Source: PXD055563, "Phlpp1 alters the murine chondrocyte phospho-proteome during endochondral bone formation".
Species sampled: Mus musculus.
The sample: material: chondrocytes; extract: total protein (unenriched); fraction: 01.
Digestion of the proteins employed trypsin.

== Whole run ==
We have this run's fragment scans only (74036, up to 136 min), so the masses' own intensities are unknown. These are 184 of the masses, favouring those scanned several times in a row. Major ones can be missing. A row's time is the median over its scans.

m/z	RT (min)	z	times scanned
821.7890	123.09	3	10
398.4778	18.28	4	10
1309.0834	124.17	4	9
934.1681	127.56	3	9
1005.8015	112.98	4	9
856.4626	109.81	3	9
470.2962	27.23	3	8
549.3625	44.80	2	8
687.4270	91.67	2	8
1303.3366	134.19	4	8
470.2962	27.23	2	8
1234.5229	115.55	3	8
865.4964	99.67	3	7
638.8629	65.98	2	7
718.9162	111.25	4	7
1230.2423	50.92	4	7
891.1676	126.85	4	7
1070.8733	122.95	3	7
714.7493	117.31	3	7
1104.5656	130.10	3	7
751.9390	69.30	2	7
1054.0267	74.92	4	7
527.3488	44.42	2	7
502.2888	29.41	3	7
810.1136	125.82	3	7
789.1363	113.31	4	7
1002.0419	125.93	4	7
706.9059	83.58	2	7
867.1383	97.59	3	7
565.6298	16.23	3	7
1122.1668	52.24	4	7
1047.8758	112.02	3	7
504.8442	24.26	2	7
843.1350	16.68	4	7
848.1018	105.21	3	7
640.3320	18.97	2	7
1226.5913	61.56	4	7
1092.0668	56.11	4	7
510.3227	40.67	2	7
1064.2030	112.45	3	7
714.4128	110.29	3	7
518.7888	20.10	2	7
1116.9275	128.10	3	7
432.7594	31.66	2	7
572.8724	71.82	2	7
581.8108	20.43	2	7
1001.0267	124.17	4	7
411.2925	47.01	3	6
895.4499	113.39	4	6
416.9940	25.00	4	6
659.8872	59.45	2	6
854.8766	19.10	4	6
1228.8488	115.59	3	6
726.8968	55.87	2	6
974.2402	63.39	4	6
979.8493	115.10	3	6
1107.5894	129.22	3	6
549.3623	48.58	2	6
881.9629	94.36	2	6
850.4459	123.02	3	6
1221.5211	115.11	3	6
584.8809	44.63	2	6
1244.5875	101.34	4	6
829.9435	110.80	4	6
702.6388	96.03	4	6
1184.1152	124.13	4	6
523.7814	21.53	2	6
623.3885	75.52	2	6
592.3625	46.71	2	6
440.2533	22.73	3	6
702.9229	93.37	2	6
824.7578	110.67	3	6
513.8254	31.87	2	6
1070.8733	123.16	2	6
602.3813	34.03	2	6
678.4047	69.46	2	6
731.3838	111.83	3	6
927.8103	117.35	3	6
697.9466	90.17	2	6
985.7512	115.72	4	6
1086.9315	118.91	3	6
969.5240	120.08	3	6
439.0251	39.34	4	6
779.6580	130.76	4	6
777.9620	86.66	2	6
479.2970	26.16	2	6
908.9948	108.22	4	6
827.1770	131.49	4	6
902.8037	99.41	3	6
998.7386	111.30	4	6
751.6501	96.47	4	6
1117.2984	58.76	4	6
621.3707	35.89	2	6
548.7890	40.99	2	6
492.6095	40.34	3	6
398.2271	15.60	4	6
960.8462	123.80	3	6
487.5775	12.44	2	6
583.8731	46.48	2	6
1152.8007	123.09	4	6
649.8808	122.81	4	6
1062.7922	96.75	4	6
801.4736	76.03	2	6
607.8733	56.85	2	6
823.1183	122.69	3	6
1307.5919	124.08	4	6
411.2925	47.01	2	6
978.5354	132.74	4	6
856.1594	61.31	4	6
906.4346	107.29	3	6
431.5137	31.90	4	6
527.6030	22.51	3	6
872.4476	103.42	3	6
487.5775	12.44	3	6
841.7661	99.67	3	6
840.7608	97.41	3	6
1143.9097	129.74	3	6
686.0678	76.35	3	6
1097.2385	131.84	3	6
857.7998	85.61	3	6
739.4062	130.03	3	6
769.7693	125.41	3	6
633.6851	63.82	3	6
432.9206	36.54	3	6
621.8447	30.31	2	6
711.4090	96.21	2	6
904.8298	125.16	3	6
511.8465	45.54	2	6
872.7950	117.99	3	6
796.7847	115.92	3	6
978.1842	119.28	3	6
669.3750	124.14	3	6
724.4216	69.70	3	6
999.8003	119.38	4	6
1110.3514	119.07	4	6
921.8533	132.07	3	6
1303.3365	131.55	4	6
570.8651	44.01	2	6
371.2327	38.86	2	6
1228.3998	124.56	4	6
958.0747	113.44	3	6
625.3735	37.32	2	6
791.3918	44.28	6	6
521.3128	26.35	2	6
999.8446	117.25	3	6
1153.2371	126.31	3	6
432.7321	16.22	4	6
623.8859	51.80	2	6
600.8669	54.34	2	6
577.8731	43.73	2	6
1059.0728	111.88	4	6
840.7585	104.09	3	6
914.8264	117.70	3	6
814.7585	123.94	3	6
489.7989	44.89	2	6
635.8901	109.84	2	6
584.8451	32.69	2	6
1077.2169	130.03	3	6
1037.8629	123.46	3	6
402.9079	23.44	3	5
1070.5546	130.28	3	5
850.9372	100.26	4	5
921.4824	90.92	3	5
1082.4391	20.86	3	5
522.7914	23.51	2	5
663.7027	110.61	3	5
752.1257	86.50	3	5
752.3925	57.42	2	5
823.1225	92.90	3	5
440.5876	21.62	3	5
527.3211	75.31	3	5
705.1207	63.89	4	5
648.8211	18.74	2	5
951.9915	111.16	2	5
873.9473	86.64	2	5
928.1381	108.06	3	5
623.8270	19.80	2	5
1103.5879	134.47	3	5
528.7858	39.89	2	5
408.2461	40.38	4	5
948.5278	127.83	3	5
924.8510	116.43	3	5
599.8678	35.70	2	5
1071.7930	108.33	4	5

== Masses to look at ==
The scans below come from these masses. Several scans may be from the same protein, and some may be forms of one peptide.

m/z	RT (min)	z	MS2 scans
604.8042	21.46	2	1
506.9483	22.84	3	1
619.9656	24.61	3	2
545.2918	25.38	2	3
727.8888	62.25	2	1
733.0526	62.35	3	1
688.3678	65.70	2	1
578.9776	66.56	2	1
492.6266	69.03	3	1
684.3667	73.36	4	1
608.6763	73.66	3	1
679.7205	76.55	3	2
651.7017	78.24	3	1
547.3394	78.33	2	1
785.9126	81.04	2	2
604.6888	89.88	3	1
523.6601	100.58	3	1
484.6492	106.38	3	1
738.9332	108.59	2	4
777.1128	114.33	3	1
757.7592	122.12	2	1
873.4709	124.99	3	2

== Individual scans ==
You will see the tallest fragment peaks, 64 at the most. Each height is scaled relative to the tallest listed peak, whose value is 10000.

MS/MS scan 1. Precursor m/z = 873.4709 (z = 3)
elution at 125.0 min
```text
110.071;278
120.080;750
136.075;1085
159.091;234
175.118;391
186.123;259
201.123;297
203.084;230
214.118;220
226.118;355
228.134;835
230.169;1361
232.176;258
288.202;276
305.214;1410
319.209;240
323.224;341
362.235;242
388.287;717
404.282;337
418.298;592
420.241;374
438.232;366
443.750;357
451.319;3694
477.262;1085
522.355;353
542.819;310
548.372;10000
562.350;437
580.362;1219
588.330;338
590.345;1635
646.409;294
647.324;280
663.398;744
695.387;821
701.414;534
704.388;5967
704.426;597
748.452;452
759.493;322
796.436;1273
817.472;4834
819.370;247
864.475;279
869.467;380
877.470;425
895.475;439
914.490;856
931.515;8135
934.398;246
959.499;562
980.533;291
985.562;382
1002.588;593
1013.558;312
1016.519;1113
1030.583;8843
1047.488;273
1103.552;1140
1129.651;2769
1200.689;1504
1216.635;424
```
Peak assignments:
* 136.075 = Y immonium
* 186.123 = int NV-CO
* 201.123 = int LS
* 203.084 = int AM
* 214.118 = int NV
* 228.134 = int LN
* 305.214 = tag ion
* 362.235 = b1
* 451.319 = y1
* 477.262 = b2
* 562.350 = a3
* 580.362 = y2
* 590.345 = b3
* 695.387 = y3
* 704.388 = b4
* 796.436 = y4
* 817.472 = b5
* 914.490 = b6-NH3
* 931.515 = b6
* 959.499 = y5
* 1002.588 = a7
* 1013.558 = b7-NH3
* 1016.519 = y6
* 1030.583 = b7
* 1103.552 = y7
* 1129.651 = b8
* 1200.689 = b9
* 1216.635 = y8
Proposed sequence: [+304.2071]-GDLNLNVVAMALSGYTDEK[+304.2071] (confidence 0.99)
From: GATOR2 complex protein MIOS (Mios, Q8VE19)

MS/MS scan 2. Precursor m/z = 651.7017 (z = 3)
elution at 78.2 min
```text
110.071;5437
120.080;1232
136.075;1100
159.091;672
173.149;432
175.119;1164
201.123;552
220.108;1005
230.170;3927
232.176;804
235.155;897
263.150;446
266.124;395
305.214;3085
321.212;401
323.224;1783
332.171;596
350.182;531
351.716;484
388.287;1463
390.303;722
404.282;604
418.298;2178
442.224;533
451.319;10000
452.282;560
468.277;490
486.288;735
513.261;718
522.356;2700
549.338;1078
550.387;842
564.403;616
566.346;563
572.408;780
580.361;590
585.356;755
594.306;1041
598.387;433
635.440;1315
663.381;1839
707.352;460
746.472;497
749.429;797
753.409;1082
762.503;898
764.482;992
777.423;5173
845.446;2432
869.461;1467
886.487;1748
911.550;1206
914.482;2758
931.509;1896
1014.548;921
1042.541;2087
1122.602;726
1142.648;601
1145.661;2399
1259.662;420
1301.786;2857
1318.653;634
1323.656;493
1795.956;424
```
Peak assignments:
* 110.071 = H immonium
* 120.080 = F immonium
* 266.124 = int HQ
* 305.214 = tag ion
* 390.303 = a1
* 418.298 = b1
* 451.319 = y1
* 513.261 = b6-NH3^2
* 522.356 = y2
* 549.338 = b2
* 635.440 = y3
* 663.381 = b3
* 746.472 = y4-H2O
* 749.429 = a4
* 764.482 = y4
* 777.423 = b4
* 886.487 = a5
* 911.550 = y5
* 914.482 = b5
* 1014.548 = a6
* 1042.541 = b6
* 1318.653 = b8
Proposed sequence: [+304.2071]-LMNNHQFELAK[+304.2071] (confidence 0.99)
From: UDP-N-acetylglucosamine transferase subunit ALG13 (Alg13, Q9D8C3)

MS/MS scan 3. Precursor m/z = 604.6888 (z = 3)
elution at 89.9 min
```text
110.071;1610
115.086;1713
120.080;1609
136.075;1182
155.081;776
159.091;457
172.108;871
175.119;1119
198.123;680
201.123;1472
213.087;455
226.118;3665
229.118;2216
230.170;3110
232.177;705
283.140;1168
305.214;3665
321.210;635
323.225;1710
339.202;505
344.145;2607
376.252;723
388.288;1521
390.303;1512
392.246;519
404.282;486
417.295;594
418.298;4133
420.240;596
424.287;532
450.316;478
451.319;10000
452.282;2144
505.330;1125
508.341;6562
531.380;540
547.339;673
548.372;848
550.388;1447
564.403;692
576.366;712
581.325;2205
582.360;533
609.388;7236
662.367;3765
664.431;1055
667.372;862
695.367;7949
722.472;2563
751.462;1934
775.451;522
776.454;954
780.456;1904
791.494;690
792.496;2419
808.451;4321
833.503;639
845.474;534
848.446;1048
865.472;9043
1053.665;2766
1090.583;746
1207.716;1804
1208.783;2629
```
Peak assignments:
* 120.080 = F immonium
* 155.081 = int GP
* 198.123 = int PQ-CO
* 226.118 = int PQ
* 283.140 = int GPQ
* 305.214 = tag ion
* 339.202 = int PQL
* 424.287 = a1
* 451.319 = y1
* 452.282 = b1
* 508.341 = y2
* 581.325 = b2
* 609.388 = y3
* 667.372 = a3
* 695.367 = b3
* 722.472 = y4
* 780.456 = a4
* 808.451 = b4
* 833.503 = y5-NH3
* 848.446 = b5-NH3
* 865.472 = b5
* 1090.583 = b7
Proposed sequence: [+304.2071]-FENLGPQLTGK[+304.2071] (confidence 0.99)
From: Transcription factor SOX-6 (Sox6, P40645)

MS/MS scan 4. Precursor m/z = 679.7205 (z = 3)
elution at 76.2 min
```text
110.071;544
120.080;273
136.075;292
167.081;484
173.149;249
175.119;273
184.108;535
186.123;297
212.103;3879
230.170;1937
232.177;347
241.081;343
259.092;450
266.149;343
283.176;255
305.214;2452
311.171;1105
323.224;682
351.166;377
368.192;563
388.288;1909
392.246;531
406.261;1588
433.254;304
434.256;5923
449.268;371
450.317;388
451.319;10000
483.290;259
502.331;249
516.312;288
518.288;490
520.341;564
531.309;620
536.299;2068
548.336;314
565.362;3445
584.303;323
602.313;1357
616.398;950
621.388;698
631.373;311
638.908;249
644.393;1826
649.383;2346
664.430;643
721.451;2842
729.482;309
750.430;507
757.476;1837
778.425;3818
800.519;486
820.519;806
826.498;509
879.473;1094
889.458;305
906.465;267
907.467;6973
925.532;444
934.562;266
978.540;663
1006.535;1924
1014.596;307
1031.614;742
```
Peak assignments:
* 184.108 = int PN-CO
* 212.103 = int PN
* 241.081 = int EE-H2O
* 259.092 = int EE
* 305.214 = tag ion
* 311.171 = int VPN
* 368.192 = int PNVG
* 392.246 = b1
* 449.268 = b2
* 451.319 = y1
* 516.312 = y7^2
* 518.288 = b3-H2O
* 536.299 = b3
* 548.336 = y2-NH3
* 565.362 = y2
* 621.388 = a4
* 631.373 = b4-H2O
* 649.383 = b4
* 664.430 = y3
* 721.451 = y4
* 750.430 = a5
* 778.425 = b5
* 820.519 = y5
* 879.473 = a6
* 889.458 = b6-H2O
* 907.467 = b6
* 934.562 = y6
* 978.540 = a7
* 1006.535 = b7
* 1014.596 = y7-NH3
* 1031.614 = y7
Proposed sequence: [+304.2071]-SGSLEEVPNVGVNK[+304.2071] (confidence 0.99)
From: Biliverdin reductase A (Blvra, Q9CY64)

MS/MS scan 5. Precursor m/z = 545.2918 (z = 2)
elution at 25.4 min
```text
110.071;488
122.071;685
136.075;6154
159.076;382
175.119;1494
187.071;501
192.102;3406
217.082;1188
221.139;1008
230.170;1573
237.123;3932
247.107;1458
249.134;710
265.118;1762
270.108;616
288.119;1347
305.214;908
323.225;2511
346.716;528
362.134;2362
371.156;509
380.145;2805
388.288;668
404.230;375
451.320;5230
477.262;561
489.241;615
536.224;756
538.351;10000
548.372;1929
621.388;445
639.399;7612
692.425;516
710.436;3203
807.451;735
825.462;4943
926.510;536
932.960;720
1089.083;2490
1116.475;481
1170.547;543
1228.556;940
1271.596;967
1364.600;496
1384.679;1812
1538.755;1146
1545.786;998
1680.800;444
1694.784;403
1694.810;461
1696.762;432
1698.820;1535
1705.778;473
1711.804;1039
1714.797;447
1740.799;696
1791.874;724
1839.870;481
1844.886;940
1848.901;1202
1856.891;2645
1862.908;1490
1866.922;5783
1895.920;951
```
Peak assignments:
* 136.075 = Y immonium
* 159.076 = int DA-CO
* 187.071 = int DA
* 217.082 = int TD
* 237.123 = a2
* 247.107 = b2-H2O
* 265.118 = b2
* 270.108 = int TDA-H2O
* 288.119 = int TDA
* 305.214 = tag ion
* 346.716 = y4-H2O^2
* 362.134 = b3-H2O
* 380.145 = b3
* 404.230 = y5-H2O^2
* 451.320 = y1
* 538.351 = y2
* 621.388 = y3-H2O
* 639.399 = y3
* 692.425 = y4-H2O
* 710.436 = y4
* 807.451 = y5-H2O
* 825.462 = y5
* 926.510 = y6
Proposed sequence: YTDATSK[+304.2071] (confidence 0.99)
From: DnaJ homolog subfamily C member 3 (Dnajc3, Q91YW3)

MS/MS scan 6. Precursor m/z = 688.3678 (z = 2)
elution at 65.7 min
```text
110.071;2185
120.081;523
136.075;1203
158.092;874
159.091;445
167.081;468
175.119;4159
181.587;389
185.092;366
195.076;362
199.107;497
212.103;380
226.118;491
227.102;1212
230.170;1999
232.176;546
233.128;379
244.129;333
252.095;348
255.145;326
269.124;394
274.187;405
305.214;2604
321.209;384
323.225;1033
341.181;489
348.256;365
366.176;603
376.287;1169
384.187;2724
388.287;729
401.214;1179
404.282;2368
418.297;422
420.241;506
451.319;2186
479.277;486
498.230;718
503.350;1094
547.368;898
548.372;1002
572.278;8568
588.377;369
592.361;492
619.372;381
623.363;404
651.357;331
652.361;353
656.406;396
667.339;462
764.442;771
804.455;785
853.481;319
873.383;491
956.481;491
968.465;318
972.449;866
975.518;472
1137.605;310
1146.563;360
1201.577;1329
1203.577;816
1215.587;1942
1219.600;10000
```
Peak assignments:
* 158.092 = y1-NH3
* 159.091 = W immonium
* 175.119 = y1
* 269.124 = int GNP
* 305.214 = tag ion
* 376.287 = a1
* 384.187 = y3-NH3
* 401.214 = y3
* 404.282 = b1
* 498.230 = y4-NH3
* 503.350 = b2
* 572.278 = y5
* 804.455 = b4
* 873.383 = y7
* 972.449 = y8
* 975.518 = b6
Proposed sequence: [+304.2071]-VVWDGNPER (confidence 0.98)
From: Myelin protein zero-like protein 2 (Mpzl2, O70255)

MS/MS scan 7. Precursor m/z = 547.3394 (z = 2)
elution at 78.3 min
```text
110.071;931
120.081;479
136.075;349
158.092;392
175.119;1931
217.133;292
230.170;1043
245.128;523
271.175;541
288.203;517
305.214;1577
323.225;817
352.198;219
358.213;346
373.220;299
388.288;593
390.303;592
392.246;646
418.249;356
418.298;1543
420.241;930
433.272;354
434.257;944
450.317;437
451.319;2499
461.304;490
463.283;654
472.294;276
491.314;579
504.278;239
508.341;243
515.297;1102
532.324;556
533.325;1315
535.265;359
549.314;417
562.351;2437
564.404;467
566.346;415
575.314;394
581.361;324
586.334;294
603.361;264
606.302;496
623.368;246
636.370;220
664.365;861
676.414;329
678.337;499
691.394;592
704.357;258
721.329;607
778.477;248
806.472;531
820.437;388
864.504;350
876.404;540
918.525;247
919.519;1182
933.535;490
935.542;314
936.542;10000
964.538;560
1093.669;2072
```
Peak assignments:
* 120.081 = F immonium
* 158.092 = y1-NH3
* 175.119 = y1
* 271.175 = y2-NH3
* 288.203 = y2
* 305.214 = tag ion
* 358.213 = int PFL
* 392.246 = b1
* 418.249 = y3-NH3
* 491.314 = b2
* 515.297 = y4-NH3
* 532.324 = y4
* 562.351 = b3
* 586.334 = y5-NH3
* 603.361 = y5
* 778.477 = a5
* 806.472 = b5
* 1093.669 = parent
Proposed sequence: [+304.2071]-SVAPFLR (confidence 0.95)
From: Chitinase-3-like protein 1 (Chi3l1, Q61362)
Likely co-fragmented peptide: [+304.2071]-DLMVGDEASELR (3+), giving y4 504.278, b2 533.325, y5 575.314, b3 664.365, y6 704.357, y8 876.404

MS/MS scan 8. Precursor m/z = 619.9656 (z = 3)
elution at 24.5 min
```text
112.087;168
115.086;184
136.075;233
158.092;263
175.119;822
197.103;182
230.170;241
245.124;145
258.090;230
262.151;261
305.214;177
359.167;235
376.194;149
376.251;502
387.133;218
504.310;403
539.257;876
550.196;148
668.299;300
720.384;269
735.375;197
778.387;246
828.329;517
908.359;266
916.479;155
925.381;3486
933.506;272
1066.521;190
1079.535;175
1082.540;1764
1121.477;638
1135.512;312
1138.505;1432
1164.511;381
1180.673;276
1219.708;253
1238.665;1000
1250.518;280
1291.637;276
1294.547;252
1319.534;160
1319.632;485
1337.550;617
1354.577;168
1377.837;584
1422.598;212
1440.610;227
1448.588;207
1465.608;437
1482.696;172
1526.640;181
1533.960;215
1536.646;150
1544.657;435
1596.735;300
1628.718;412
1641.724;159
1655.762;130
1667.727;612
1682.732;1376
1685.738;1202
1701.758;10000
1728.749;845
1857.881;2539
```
Peak assignments:
* 112.087 = R-NH3 immonium
* 136.075 = Y immonium
* 158.092 = y1-NH3
* 175.119 = y1
* 245.124 = y2-NH3
* 262.151 = y2
* 305.214 = tag ion
* 359.167 = y3-NH3
* 376.194 = y3
* 376.251 = b1
* 387.133 = int PC[+57.0215]E
* 504.310 = b2
* 539.257 = y4
* 550.196 = int PC[+57.0215]EY
* 668.299 = y5
* 720.384 = b4
* 828.329 = y6
* 908.359 = y7-NH3
* 916.479 = b6-NH3
* 925.381 = y7
* 933.506 = b6
* 1121.477 = y9-NH3
* 1138.505 = y9
* 1250.518 = y10-NH3
* 1291.637 = a9
* 1319.632 = b9
* 1337.550 = y11-NH3
* 1354.577 = y11
* 1465.608 = y12-NH3
* 1482.696 = b10
* 1596.735 = b11
* 1857.881 = parent
Proposed sequence: [+304.2071]-AQSEGRPC[+57.0215]EYNSR (confidence 0.99)
From: CCN family member 1 (Ccn1, P18406)

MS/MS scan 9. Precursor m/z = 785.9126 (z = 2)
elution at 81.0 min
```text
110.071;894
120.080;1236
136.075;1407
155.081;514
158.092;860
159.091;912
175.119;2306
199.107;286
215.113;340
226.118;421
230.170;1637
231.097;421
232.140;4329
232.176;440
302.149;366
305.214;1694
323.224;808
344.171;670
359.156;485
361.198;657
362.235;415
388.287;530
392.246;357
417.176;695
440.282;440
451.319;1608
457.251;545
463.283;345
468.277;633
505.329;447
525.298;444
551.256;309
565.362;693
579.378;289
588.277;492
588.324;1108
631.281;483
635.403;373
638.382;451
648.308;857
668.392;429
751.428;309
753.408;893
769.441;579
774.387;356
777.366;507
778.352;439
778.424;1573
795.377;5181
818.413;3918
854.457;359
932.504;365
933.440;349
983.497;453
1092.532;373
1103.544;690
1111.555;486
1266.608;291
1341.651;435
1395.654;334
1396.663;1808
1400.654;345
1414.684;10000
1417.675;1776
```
Peak assignments:
* 136.075 = Y immonium
* 158.092 = y1-NH3
* 159.091 = W immonium
* 175.119 = y1
* 305.214 = tag ion
* 344.171 = y2-NH3
* 359.156 = int TEQ
* 361.198 = y2
* 440.282 = a1
* 468.277 = b1
* 525.298 = b2
* 588.324 = y4
* 638.382 = b3
* 753.408 = b4
* 818.413 = y6
* 854.457 = b5
* 933.440 = y7
* 983.497 = b6
* 1103.544 = y9
* 1111.555 = b7
Proposed sequence: [+304.2071]-YGLDTEQVWR (confidence 0.99)
From: GATOR2 complex protein MIOS (Mios, Q8VE19)

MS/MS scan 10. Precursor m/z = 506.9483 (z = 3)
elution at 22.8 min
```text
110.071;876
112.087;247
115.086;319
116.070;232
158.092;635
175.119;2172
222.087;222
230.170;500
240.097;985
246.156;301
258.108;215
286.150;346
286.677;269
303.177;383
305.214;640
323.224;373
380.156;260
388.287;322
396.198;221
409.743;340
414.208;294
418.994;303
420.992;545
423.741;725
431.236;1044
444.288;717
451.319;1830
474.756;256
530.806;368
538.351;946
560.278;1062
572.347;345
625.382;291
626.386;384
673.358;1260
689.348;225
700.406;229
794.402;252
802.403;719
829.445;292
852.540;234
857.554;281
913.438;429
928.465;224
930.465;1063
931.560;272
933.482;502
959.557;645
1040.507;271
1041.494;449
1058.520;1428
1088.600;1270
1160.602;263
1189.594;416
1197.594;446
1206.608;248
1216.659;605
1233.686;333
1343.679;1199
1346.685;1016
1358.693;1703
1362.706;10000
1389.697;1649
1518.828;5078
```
Peak assignments:
* 112.087 = R-NH3 immonium
* 158.092 = y1-NH3
* 175.119 = y1
* 286.150 = y2-NH3
* 286.677 = b2-NH3^2
* 303.177 = y2
* 305.214 = tag ion
* 414.208 = y3-NH3
* 423.741 = b4^2
* 431.236 = y3
* 560.278 = y4
* 572.347 = b2-NH3
* 673.358 = y5
* 700.406 = b3-NH3
* 802.403 = y6
* 829.445 = b4-NH3
* 913.438 = y7-NH3
* 930.465 = y7
* 931.560 = a5
* 959.557 = b5
* 1040.507 = y8-H2O
* 1041.494 = y8-NH3
* 1058.520 = y8
* 1088.600 = b6
* 1216.659 = b7
* 1518.828 = parent
Proposed sequence: [+304.2071]-RQQELEQQR (confidence 0.99)
From: Histone deacetylase 5 (Hdac5, Q9Z2V6)

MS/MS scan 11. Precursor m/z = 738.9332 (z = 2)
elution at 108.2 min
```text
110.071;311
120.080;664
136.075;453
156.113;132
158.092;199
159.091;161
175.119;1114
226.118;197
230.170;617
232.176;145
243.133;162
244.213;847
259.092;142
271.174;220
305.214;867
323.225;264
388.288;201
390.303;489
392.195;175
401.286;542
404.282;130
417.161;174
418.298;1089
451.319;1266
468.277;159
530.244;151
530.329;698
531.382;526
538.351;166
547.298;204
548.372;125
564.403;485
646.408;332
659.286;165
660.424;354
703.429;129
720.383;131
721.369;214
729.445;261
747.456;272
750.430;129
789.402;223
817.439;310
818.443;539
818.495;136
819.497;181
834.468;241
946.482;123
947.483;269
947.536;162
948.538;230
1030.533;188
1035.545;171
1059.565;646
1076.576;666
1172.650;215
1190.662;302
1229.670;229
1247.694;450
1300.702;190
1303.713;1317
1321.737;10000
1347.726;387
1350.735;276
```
Peak assignments:
* 158.092 = y1-NH3
* 175.119 = y1
* 271.174 = y2-NH3
* 305.214 = tag ion
* 390.303 = a1
* 401.286 = y3
* 417.161 = int ESAE
* 418.298 = b1
* 530.329 = y4
* 531.382 = b2
* 660.424 = b3
* 729.445 = b4-H2O
* 747.456 = b4
* 817.439 = y7
* 818.495 = b5
* 946.482 = y8
* 947.536 = b6
* 1059.565 = y9
* 1076.576 = b7
Proposed sequence: [+304.2071]-LIESAEELIR (confidence 0.99)
From: DnaJ homolog subfamily C member 3 (Dnajc3, Q91YW3)

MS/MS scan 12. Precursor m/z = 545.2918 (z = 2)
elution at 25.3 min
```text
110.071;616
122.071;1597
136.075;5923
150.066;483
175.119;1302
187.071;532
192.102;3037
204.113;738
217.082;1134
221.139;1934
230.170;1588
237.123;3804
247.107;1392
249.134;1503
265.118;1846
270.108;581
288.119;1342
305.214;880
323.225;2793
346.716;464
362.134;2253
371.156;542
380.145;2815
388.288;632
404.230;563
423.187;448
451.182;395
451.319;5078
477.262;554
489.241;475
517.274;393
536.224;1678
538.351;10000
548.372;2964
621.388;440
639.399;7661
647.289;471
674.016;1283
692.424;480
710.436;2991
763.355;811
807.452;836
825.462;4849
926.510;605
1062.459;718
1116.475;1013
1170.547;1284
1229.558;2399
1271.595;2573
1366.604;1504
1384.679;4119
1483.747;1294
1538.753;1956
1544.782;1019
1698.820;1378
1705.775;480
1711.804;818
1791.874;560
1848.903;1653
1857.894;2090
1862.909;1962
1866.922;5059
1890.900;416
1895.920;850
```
The same precursor as scan 5 and at about the same time. Recurring here: that scan's b2, b3, y1, y2, y3, y4, y5 and y6.
Peak assignments:
* 136.075 = Y immonium
* 187.071 = int DA
* 217.082 = int TD
* 237.123 = a2
* 247.107 = b2-H2O
* 265.118 = b2
* 270.108 = int TDA-H2O
* 288.119 = int TDA
* 305.214 = tag ion
* 346.716 = y4-H2O^2
* 362.134 = b3-H2O
* 380.145 = b3
* 404.230 = y5-H2O^2
* 423.187 = a4
* 451.182 = b4
* 451.319 = y1
* 538.351 = y2
* 621.388 = y3-H2O
* 639.399 = y3
* 692.424 = y4-H2O
* 710.436 = y4
* 807.452 = y5-H2O
* 825.462 = y5
* 926.510 = y6
Proposed sequence: YTDATSK[+304.2071] (confidence 0.99)
From: DnaJ homolog subfamily C member 3 (Dnajc3, Q91YW3)

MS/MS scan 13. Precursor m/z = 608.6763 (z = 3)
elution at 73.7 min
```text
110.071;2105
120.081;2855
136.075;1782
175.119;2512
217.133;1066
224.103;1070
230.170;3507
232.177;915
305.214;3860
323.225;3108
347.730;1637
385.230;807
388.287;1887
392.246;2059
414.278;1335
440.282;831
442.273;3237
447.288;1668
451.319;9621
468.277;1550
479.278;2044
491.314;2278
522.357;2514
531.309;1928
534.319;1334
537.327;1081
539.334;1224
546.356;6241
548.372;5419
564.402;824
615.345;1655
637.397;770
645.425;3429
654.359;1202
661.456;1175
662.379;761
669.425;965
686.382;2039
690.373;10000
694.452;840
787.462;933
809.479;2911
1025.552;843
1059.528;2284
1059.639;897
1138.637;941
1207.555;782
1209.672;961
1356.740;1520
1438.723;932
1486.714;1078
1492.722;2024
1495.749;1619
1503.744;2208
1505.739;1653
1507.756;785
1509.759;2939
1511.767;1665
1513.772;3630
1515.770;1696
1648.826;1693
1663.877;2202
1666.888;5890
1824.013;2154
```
Peak assignments:
* 120.081 = F immonium
* 136.075 = Y immonium
* 175.119 = y1
* 305.214 = tag ion
* 347.730 = y3^2
* 440.282 = a1
* 468.277 = b1
* 615.345 = b2
* 686.382 = b3
* 694.452 = y3
* 809.479 = y4
* 1025.552 = y6
* 1138.637 = y7
* 1209.672 = y8
* 1356.740 = y9
* 1824.013 = parent
Proposed sequence: [+304.2071]-YFALTDDSK[+304.2071]R (confidence 0.99)
From: tRNA (guanine-N(7)-)-methyltransferase non-catalytic subunit WDR4 (Wdr4, Q9EP82)

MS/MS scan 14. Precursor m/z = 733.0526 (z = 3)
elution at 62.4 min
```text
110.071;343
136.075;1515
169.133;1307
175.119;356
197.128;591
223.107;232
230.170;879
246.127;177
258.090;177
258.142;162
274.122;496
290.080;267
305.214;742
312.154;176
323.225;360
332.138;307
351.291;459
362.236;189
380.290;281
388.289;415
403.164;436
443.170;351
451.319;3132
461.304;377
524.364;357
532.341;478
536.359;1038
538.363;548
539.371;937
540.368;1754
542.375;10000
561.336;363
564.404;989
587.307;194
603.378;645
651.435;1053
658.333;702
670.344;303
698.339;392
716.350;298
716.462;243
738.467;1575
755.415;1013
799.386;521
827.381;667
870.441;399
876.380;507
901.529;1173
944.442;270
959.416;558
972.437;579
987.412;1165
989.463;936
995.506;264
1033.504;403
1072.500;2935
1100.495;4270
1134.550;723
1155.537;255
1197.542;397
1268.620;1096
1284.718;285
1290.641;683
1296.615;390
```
Peak assignments:
* 136.075 = Y immonium
* 246.127 = a2
* 274.122 = b2
* 305.214 = tag ion
* 403.164 = b3
* 443.170 = int PC[+57.0215]GQ
* 451.319 = y1
* 564.404 = y2
* 651.435 = y3
* 658.333 = b5
* 738.467 = y4
* 901.529 = y5
* 944.442 = a8
* 972.437 = b8
* 1072.500 = a9
* 1100.495 = b9
* 1197.542 = b10
* 1268.620 = a11
* 1296.615 = b11
Proposed sequence: IC[+57.0215]EVRPC[+57.0215]GQPVYSSLK[+304.2071] (confidence 0.99)
From: CCN family member 1 (Ccn1, P18406)

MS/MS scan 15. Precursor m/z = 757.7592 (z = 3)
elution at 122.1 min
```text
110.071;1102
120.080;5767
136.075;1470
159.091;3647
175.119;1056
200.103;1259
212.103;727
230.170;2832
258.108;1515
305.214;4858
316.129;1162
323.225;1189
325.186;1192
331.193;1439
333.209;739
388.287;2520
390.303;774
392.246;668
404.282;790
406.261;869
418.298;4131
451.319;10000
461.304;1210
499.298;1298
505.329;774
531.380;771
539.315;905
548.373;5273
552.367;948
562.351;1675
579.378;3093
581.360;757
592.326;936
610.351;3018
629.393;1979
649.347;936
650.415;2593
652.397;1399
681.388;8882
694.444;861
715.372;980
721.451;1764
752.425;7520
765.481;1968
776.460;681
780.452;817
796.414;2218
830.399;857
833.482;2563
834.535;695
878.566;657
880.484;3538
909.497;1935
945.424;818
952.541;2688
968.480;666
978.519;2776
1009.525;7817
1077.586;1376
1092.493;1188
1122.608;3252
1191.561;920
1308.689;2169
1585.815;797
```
Peak assignments:
* 120.080 = F immonium
* 159.091 = W immonium
* 200.103 = int AQ
* 258.108 = int QE
* 305.214 = tag ion
* 316.129 = int WE
* 392.246 = b1
* 451.319 = y1
* 539.315 = b2
* 562.351 = y2-NH3
* 579.378 = y2
* 610.351 = b3
* 650.415 = y3
* 681.388 = b4
* 721.451 = y4
* 752.425 = b5
* 834.535 = y5
* 880.484 = b6
* 1009.525 = b7
* 1122.608 = b8
* 1308.689 = b9
Proposed sequence: [+304.2071]-SFAAAQELWELAAQK[+304.2071] (confidence 0.99)
From: Biliverdin reductase A (Blvra, Q9CY64)

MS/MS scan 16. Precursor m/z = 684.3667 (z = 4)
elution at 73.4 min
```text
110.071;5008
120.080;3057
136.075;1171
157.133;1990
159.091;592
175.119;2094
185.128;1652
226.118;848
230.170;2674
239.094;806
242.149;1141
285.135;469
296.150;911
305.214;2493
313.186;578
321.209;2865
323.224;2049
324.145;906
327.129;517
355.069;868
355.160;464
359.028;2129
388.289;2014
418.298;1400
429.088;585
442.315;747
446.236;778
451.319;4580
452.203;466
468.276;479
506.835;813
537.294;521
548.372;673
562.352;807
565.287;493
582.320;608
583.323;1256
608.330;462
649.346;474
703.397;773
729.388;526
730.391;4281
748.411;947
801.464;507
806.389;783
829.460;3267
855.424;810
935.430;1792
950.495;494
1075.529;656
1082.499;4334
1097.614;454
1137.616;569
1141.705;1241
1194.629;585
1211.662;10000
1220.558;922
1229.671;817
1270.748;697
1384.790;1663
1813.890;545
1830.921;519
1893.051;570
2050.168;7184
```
Peak assignments:
* 110.071 = H immonium
* 120.080 = F immonium
* 157.133 = a2
* 159.091 = W immonium
* 185.128 = b2
* 305.214 = tag ion
* 313.186 = int ALQ
* 327.129 = int PDN
* 442.315 = y2^2
* 451.319 = y1
* 452.203 = int QWH
* 506.835 = y3^2
* 562.352 = y4-H2O^2
* 565.287 = int LQWH
* 748.411 = y7-NH3^2
* 1075.529 = b9
* 1141.705 = y4
* 1270.748 = y5
* 1384.790 = y6
Proposed sequence: LALQWHPDNFQNEEEK[+304.2071]K[+304.2071] (confidence 0.99)
From: DnaJ homolog subfamily C member 3 (Dnajc3, Q91YW3)

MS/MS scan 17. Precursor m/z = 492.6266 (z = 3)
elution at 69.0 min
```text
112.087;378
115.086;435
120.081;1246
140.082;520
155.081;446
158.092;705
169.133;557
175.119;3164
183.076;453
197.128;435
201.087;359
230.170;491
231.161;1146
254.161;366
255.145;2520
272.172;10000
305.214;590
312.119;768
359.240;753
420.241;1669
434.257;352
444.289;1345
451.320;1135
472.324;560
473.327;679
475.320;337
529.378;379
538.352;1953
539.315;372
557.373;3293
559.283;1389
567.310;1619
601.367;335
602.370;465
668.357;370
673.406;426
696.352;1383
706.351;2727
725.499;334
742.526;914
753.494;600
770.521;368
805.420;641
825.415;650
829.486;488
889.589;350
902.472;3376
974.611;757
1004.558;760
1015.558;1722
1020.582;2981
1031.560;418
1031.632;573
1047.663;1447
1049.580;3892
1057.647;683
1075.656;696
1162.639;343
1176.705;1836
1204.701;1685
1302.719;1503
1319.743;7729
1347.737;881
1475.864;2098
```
Peak assignments:
* 112.087 = R-NH3 immonium
* 120.081 = F immonium
* 158.092 = y1-NH3
* 169.133 = int PV-CO
* 175.119 = y1
* 197.128 = int PV
* 231.161 = b1^2
* 254.161 = y2-H2O
* 255.145 = y2-NH3
* 272.172 = y2
* 305.214 = tag ion
* 557.373 = b2-NH3
* 559.283 = y5
* 706.351 = y6
* 742.526 = a4
* 753.494 = b4-NH3
* 770.521 = b4
* 805.420 = y7
* 902.472 = y8
* 974.611 = b6
* 1015.558 = y9
* 1047.663 = a7
* 1057.647 = b7-H2O
* 1075.656 = b7
* 1176.705 = a8
* 1204.701 = b8
* 1475.864 = parent
Proposed sequence: [+304.2071]-RLPVFGTEPR (confidence 0.99)
From: CCN family member 1 (Ccn1, P18406)

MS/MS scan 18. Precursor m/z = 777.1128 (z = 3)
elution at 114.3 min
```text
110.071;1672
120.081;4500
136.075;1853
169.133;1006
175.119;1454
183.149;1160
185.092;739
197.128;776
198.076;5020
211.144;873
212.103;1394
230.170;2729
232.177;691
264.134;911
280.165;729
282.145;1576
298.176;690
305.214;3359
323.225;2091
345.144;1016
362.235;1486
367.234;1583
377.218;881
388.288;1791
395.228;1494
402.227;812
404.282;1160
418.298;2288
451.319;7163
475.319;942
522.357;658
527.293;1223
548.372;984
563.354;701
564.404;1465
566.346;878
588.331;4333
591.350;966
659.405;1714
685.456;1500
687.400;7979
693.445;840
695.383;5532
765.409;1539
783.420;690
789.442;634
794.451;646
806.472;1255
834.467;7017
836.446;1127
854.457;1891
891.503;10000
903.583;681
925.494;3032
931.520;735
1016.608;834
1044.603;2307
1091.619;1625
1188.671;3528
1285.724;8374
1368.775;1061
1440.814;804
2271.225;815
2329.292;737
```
Peak assignments:
* 120.081 = F immonium
* 169.133 = int PV-CO
* 175.119 = y1
* 183.149 = int PL-CO
* 185.092 = int PS
* 197.128 = int PV
* 211.144 = int PL
* 264.134 = int PPS-H2O
* 280.165 = int PSL-H2O
* 282.145 = int PPS
* 298.176 = int PSL
* 305.214 = tag ion
* 362.235 = b1
* 395.228 = int LPPS
* 527.293 = y5
* 588.331 = b3
* 591.350 = int PPSLPV
* 659.405 = a4
* 687.400 = b4
* 695.383 = y7
* 794.451 = y8
* 806.472 = a5
* 834.467 = b5
* 891.503 = y9
* 931.520 = b6
* 1016.608 = a7
* 1044.603 = b7
* 1091.619 = y11
* 1188.671 = y12
* 1285.724 = y13
Proposed sequence: [+304.2071]-GPEVFPLPPSLPVPAPSAPR (confidence 0.99)
From: Proline and serine-rich protein 2 (Proser2, Q8C5R2)

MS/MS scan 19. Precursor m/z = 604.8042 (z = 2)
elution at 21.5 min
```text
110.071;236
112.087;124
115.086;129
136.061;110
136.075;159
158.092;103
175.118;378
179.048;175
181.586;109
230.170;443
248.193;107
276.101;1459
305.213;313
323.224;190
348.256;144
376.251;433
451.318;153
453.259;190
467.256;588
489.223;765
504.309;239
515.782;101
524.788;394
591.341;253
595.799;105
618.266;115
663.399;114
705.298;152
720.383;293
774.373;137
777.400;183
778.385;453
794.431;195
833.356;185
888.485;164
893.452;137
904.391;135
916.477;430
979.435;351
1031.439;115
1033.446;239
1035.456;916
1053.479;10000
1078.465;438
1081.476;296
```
Relative to scan 8, the neutral mass is about 649.28 Da lighter. Shared peaks include that scan's b1, b2 and b4. Shifted by that mass: that scan's y6 to 179.048 (y1 here), y7 to 276.101 (y2 here), y9 to 489.223 (y4 here), y11 to 705.298 (y6 here).
Peak assignments:
* 112.087 = R-NH3 immonium
* 179.048 = y1
* 276.101 = y2
* 305.213 = tag ion
* 348.256 = a1
* 376.251 = b1
* 467.256 = b6^2
* 489.223 = y4
* 504.309 = b2
* 515.782 = b7^2
* 591.341 = b3
* 595.799 = parent-H2O^2
* 618.266 = y5
* 705.298 = y6
* 720.383 = b4
* 777.400 = b5
* 833.356 = y7
* 916.477 = b6-NH3
Proposed sequence: [+304.2071]-AQSEGRPC[+57.0215] (confidence 0.99)
From: CCN family member 1 (Ccn1, P18406)

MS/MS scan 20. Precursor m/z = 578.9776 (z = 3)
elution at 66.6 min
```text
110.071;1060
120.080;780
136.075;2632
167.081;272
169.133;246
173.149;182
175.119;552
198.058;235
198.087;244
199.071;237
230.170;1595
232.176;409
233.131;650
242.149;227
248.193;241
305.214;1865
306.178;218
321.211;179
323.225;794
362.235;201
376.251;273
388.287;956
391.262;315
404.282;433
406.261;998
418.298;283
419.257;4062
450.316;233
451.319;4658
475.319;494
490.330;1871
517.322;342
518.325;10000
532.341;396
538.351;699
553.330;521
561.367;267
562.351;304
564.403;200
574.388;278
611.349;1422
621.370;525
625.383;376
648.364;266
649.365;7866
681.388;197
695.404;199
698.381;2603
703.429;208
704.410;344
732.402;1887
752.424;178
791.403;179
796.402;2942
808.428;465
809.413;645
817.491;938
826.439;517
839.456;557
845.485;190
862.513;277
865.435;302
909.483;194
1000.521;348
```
Peak assignments:
* 242.149 = int IQ
* 305.214 = tag ion
* 306.178 = y2^2
* 391.262 = a1
* 419.257 = b1
* 451.319 = y1
* 490.330 = a2
* 518.325 = b2
* 611.349 = y2
* 621.370 = a3
* 649.365 = b3
* 698.381 = y3
* 732.402 = b4-CH4SO
* 796.402 = b4
* 808.428 = y4-H2O
* 809.413 = y4-NH3
* 826.439 = y4
* 845.485 = b5-CH4SO
* 909.483 = b5
Proposed sequence: [+304.2071]-NVMM[+15.9949]IQSC[+57.0215]K[+304.2071] (confidence 0.99)
From: CCN family member 1 (Ccn1, P18406)

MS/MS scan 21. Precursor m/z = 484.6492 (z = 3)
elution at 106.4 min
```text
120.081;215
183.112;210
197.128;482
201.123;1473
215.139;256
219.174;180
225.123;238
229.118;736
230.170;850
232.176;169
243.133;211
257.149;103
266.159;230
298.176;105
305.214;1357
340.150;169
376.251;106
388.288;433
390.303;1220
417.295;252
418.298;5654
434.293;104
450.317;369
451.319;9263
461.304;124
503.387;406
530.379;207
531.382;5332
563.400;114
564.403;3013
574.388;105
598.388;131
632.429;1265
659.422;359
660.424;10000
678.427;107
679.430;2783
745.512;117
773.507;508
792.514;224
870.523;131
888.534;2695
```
Peak assignments:
* 201.123 = int ID-CO
* 215.139 = int LE-CO
* 225.123 = int LE-H2O
* 229.118 = int ID
* 243.133 = int LE
* 305.214 = tag ion
* 390.303 = a1
* 418.298 = b1
* 434.293 = y1-NH3
* 451.319 = y1
* 503.387 = a2
* 531.382 = b2
* 564.403 = y2
* 632.429 = a3
* 660.424 = b3
* 679.430 = y3
* 745.512 = a4
* 773.507 = b4
* 792.514 = y4
* 870.523 = b5-H2O
* 888.534 = b5
Proposed sequence: [+304.2071]-LLEIDLK[+304.2071] (confidence 0.99)
From: Serine/arginine-rich splicing factor 6 (Srsf6, Q3TWW8)

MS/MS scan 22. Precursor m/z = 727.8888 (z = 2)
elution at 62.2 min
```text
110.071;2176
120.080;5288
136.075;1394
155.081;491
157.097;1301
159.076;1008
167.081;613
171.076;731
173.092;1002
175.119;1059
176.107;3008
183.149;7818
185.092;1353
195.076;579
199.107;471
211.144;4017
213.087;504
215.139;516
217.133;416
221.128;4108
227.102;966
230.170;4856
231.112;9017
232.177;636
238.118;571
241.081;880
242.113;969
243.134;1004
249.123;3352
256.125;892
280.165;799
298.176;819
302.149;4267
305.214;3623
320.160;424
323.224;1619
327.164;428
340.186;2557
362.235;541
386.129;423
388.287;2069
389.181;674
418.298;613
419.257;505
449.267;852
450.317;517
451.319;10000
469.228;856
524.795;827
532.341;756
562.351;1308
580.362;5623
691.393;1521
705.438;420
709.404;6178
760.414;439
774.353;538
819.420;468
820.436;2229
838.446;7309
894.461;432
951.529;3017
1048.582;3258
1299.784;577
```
Peak assignments:
* 120.080 = F immonium
* 155.081 = int TA-H2O
* 157.097 = int SP-CO
* 159.076 = int AS
* 167.081 = int SP-H2O
* 173.092 = int TA
* 183.149 = int PL-CO
* 185.092 = int SP
* 211.144 = int PL
* 215.139 = int LE-CO
* 221.128 = a2
* 231.112 = b2-H2O
* 243.134 = int LE
* 249.123 = b2
* 280.165 = int SPL-H2O
* 298.176 = int SPL
* 302.149 = b3-H2O
* 305.214 = tag ion
* 320.160 = b3
* 340.186 = int PLE
* 389.181 = b4-H2O
* 451.319 = y1
* 469.228 = int PLEE
* 524.795 = y6^2
* 562.351 = y2-H2O
* 580.362 = y2
* 691.393 = y3-H2O
* 709.404 = y3
* 820.436 = y4-H2O
* 838.446 = y4
* 951.529 = y5
* 1048.582 = y6
Proposed sequence: FTASPLEEEK[+304.2071] (confidence 0.99)
From: Biliverdin reductase A (Blvra, Q9CY64)

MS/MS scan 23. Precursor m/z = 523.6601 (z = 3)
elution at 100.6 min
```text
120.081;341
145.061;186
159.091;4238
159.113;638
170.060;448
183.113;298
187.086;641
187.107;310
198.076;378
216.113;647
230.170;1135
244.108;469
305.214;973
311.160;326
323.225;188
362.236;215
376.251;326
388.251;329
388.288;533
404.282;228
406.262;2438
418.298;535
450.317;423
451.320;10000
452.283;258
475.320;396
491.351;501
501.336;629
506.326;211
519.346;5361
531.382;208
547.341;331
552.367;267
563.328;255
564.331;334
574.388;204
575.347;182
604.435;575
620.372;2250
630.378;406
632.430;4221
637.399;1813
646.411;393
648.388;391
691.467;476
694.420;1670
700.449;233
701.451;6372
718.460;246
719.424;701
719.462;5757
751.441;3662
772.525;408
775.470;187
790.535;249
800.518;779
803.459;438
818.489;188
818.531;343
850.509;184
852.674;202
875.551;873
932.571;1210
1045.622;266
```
Peak assignments:
* 159.091 = W immonium
* 159.113 = int SV-CO
* 187.107 = int SV
* 216.113 = int GW-CO
* 244.108 = int GW
* 305.214 = tag ion
* 406.262 = b1
* 451.320 = y1
* 491.351 = a2
* 501.336 = b2-H2O
* 519.346 = b2
* 604.435 = a3
* 620.372 = y2-NH3
* 632.430 = b3
* 637.399 = y2
* 691.467 = a4
* 694.420 = y3
* 701.451 = b4-H2O
* 719.462 = b4
* 751.441 = y4
* 790.535 = a5
* 800.518 = b5-H2O
* 818.531 = b5
* 850.509 = y5
* 875.551 = b6
* 932.571 = b7
Proposed sequence: [+304.2071]-TLLSVGGWK[+304.2071] (confidence 0.99)
From: Chitinase-3-like protein 1 (Chi3l1, Q61362)

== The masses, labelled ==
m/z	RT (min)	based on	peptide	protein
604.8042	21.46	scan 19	[+304.2071]-AQSEGRPC[+57.0215]	Ccn1
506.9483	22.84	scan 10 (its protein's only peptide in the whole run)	[+304.2071]-RQQELEQQR	Hdac5 (rests on one peptide)
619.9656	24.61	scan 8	[+304.2071]-AQSEGRPC[+57.0215]EYNSR	Ccn1
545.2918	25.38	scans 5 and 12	YTDATSK[+304.2071]	Dnajc3
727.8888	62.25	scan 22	FTASPLEEEK[+304.2071]	Blvra
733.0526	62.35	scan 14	IC[+57.0215]EVRPC[+57.0215]GQPVYSSLK[+304.2071]	Ccn1
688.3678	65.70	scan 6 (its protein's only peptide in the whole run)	[+304.2071]-VVWDGNPER	Mpzl2 (rests on one peptide)
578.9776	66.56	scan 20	[+304.2071]-NVMM[+15.9949]IQSC[+57.0215]K[+304.2071]	Ccn1
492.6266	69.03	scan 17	[+304.2071]-RLPVFGTEPR	Ccn1
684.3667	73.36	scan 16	LALQWHPDNFQNEEEK[+304.2071]K[+304.2071]	Dnajc3
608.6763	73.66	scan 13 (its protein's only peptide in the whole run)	[+304.2071]-YFALTDDSK[+304.2071]R	Wdr4 (rests on one peptide)
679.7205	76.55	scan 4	[+304.2071]-SGSLEEVPNVGVNK[+304.2071]	Blvra
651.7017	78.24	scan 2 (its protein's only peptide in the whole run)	[+304.2071]-LMNNHQFELAK[+304.2071]	Alg13 (rests on one peptide)
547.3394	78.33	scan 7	[+304.2071]-SVAPFLR	Chi3l1
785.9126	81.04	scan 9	[+304.2071]-YGLDTEQVWR	Mios
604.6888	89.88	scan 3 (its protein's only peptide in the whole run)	[+304.2071]-FENLGPQLTGK[+304.2071]	Sox6 (rests on one peptide)
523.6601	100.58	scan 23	[+304.2071]-TLLSVGGWK[+304.2071]	Chi3l1
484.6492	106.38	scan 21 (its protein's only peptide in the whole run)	[+304.2071]-LLEIDLK[+304.2071]	Srsf6 (rests on one peptide)
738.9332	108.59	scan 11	[+304.2071]-LIESAEELIR	Dnajc3
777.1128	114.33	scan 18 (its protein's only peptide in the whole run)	[+304.2071]-GPEVFPLPPSLPVPAPSAPR	Proser2 (rests on one peptide)
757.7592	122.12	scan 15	[+304.2071]-SFAAAQELWELAAQK[+304.2071]	Blvra
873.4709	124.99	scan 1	[+304.2071]-GDLNLNVVAMALSGYTDEK[+304.2071]	Mios

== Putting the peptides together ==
- Scans 1 and 9: 2 peptides of GATOR2 complex protein MIOS (Mios, Q8VE19). These scans cover residues 402-411 and 550-568 of its 875 residues.
- Scans 4, 15 and 22: 3 peptides of Biliverdin reductase A (Blvra, Q9CY64). These scans cover residues 102-116, 151-160 and 234-247 of its 295 residues.
- Scans 5, 11, 12 and 16: 3 peptides of DnaJ homolog subfamily C member 3 (Dnajc3, Q91YW3). These scans cover residues 271-280, 284-290 and 417-433 of its 504 residues.
- Scans 7 and 23: 2 peptides of Chitinase-3-like protein 1 (Chi3l1, Q61362). These scans cover residues 101-109 and 131-137 of its 389 residues.
- Scans 8, 14, 17, 19 and 20: 5 peptides of CCN family member 1 (Ccn1, P18406). These scans cover residues 93-105, 205-214, 264-279 and 344-352 of its 379 residues.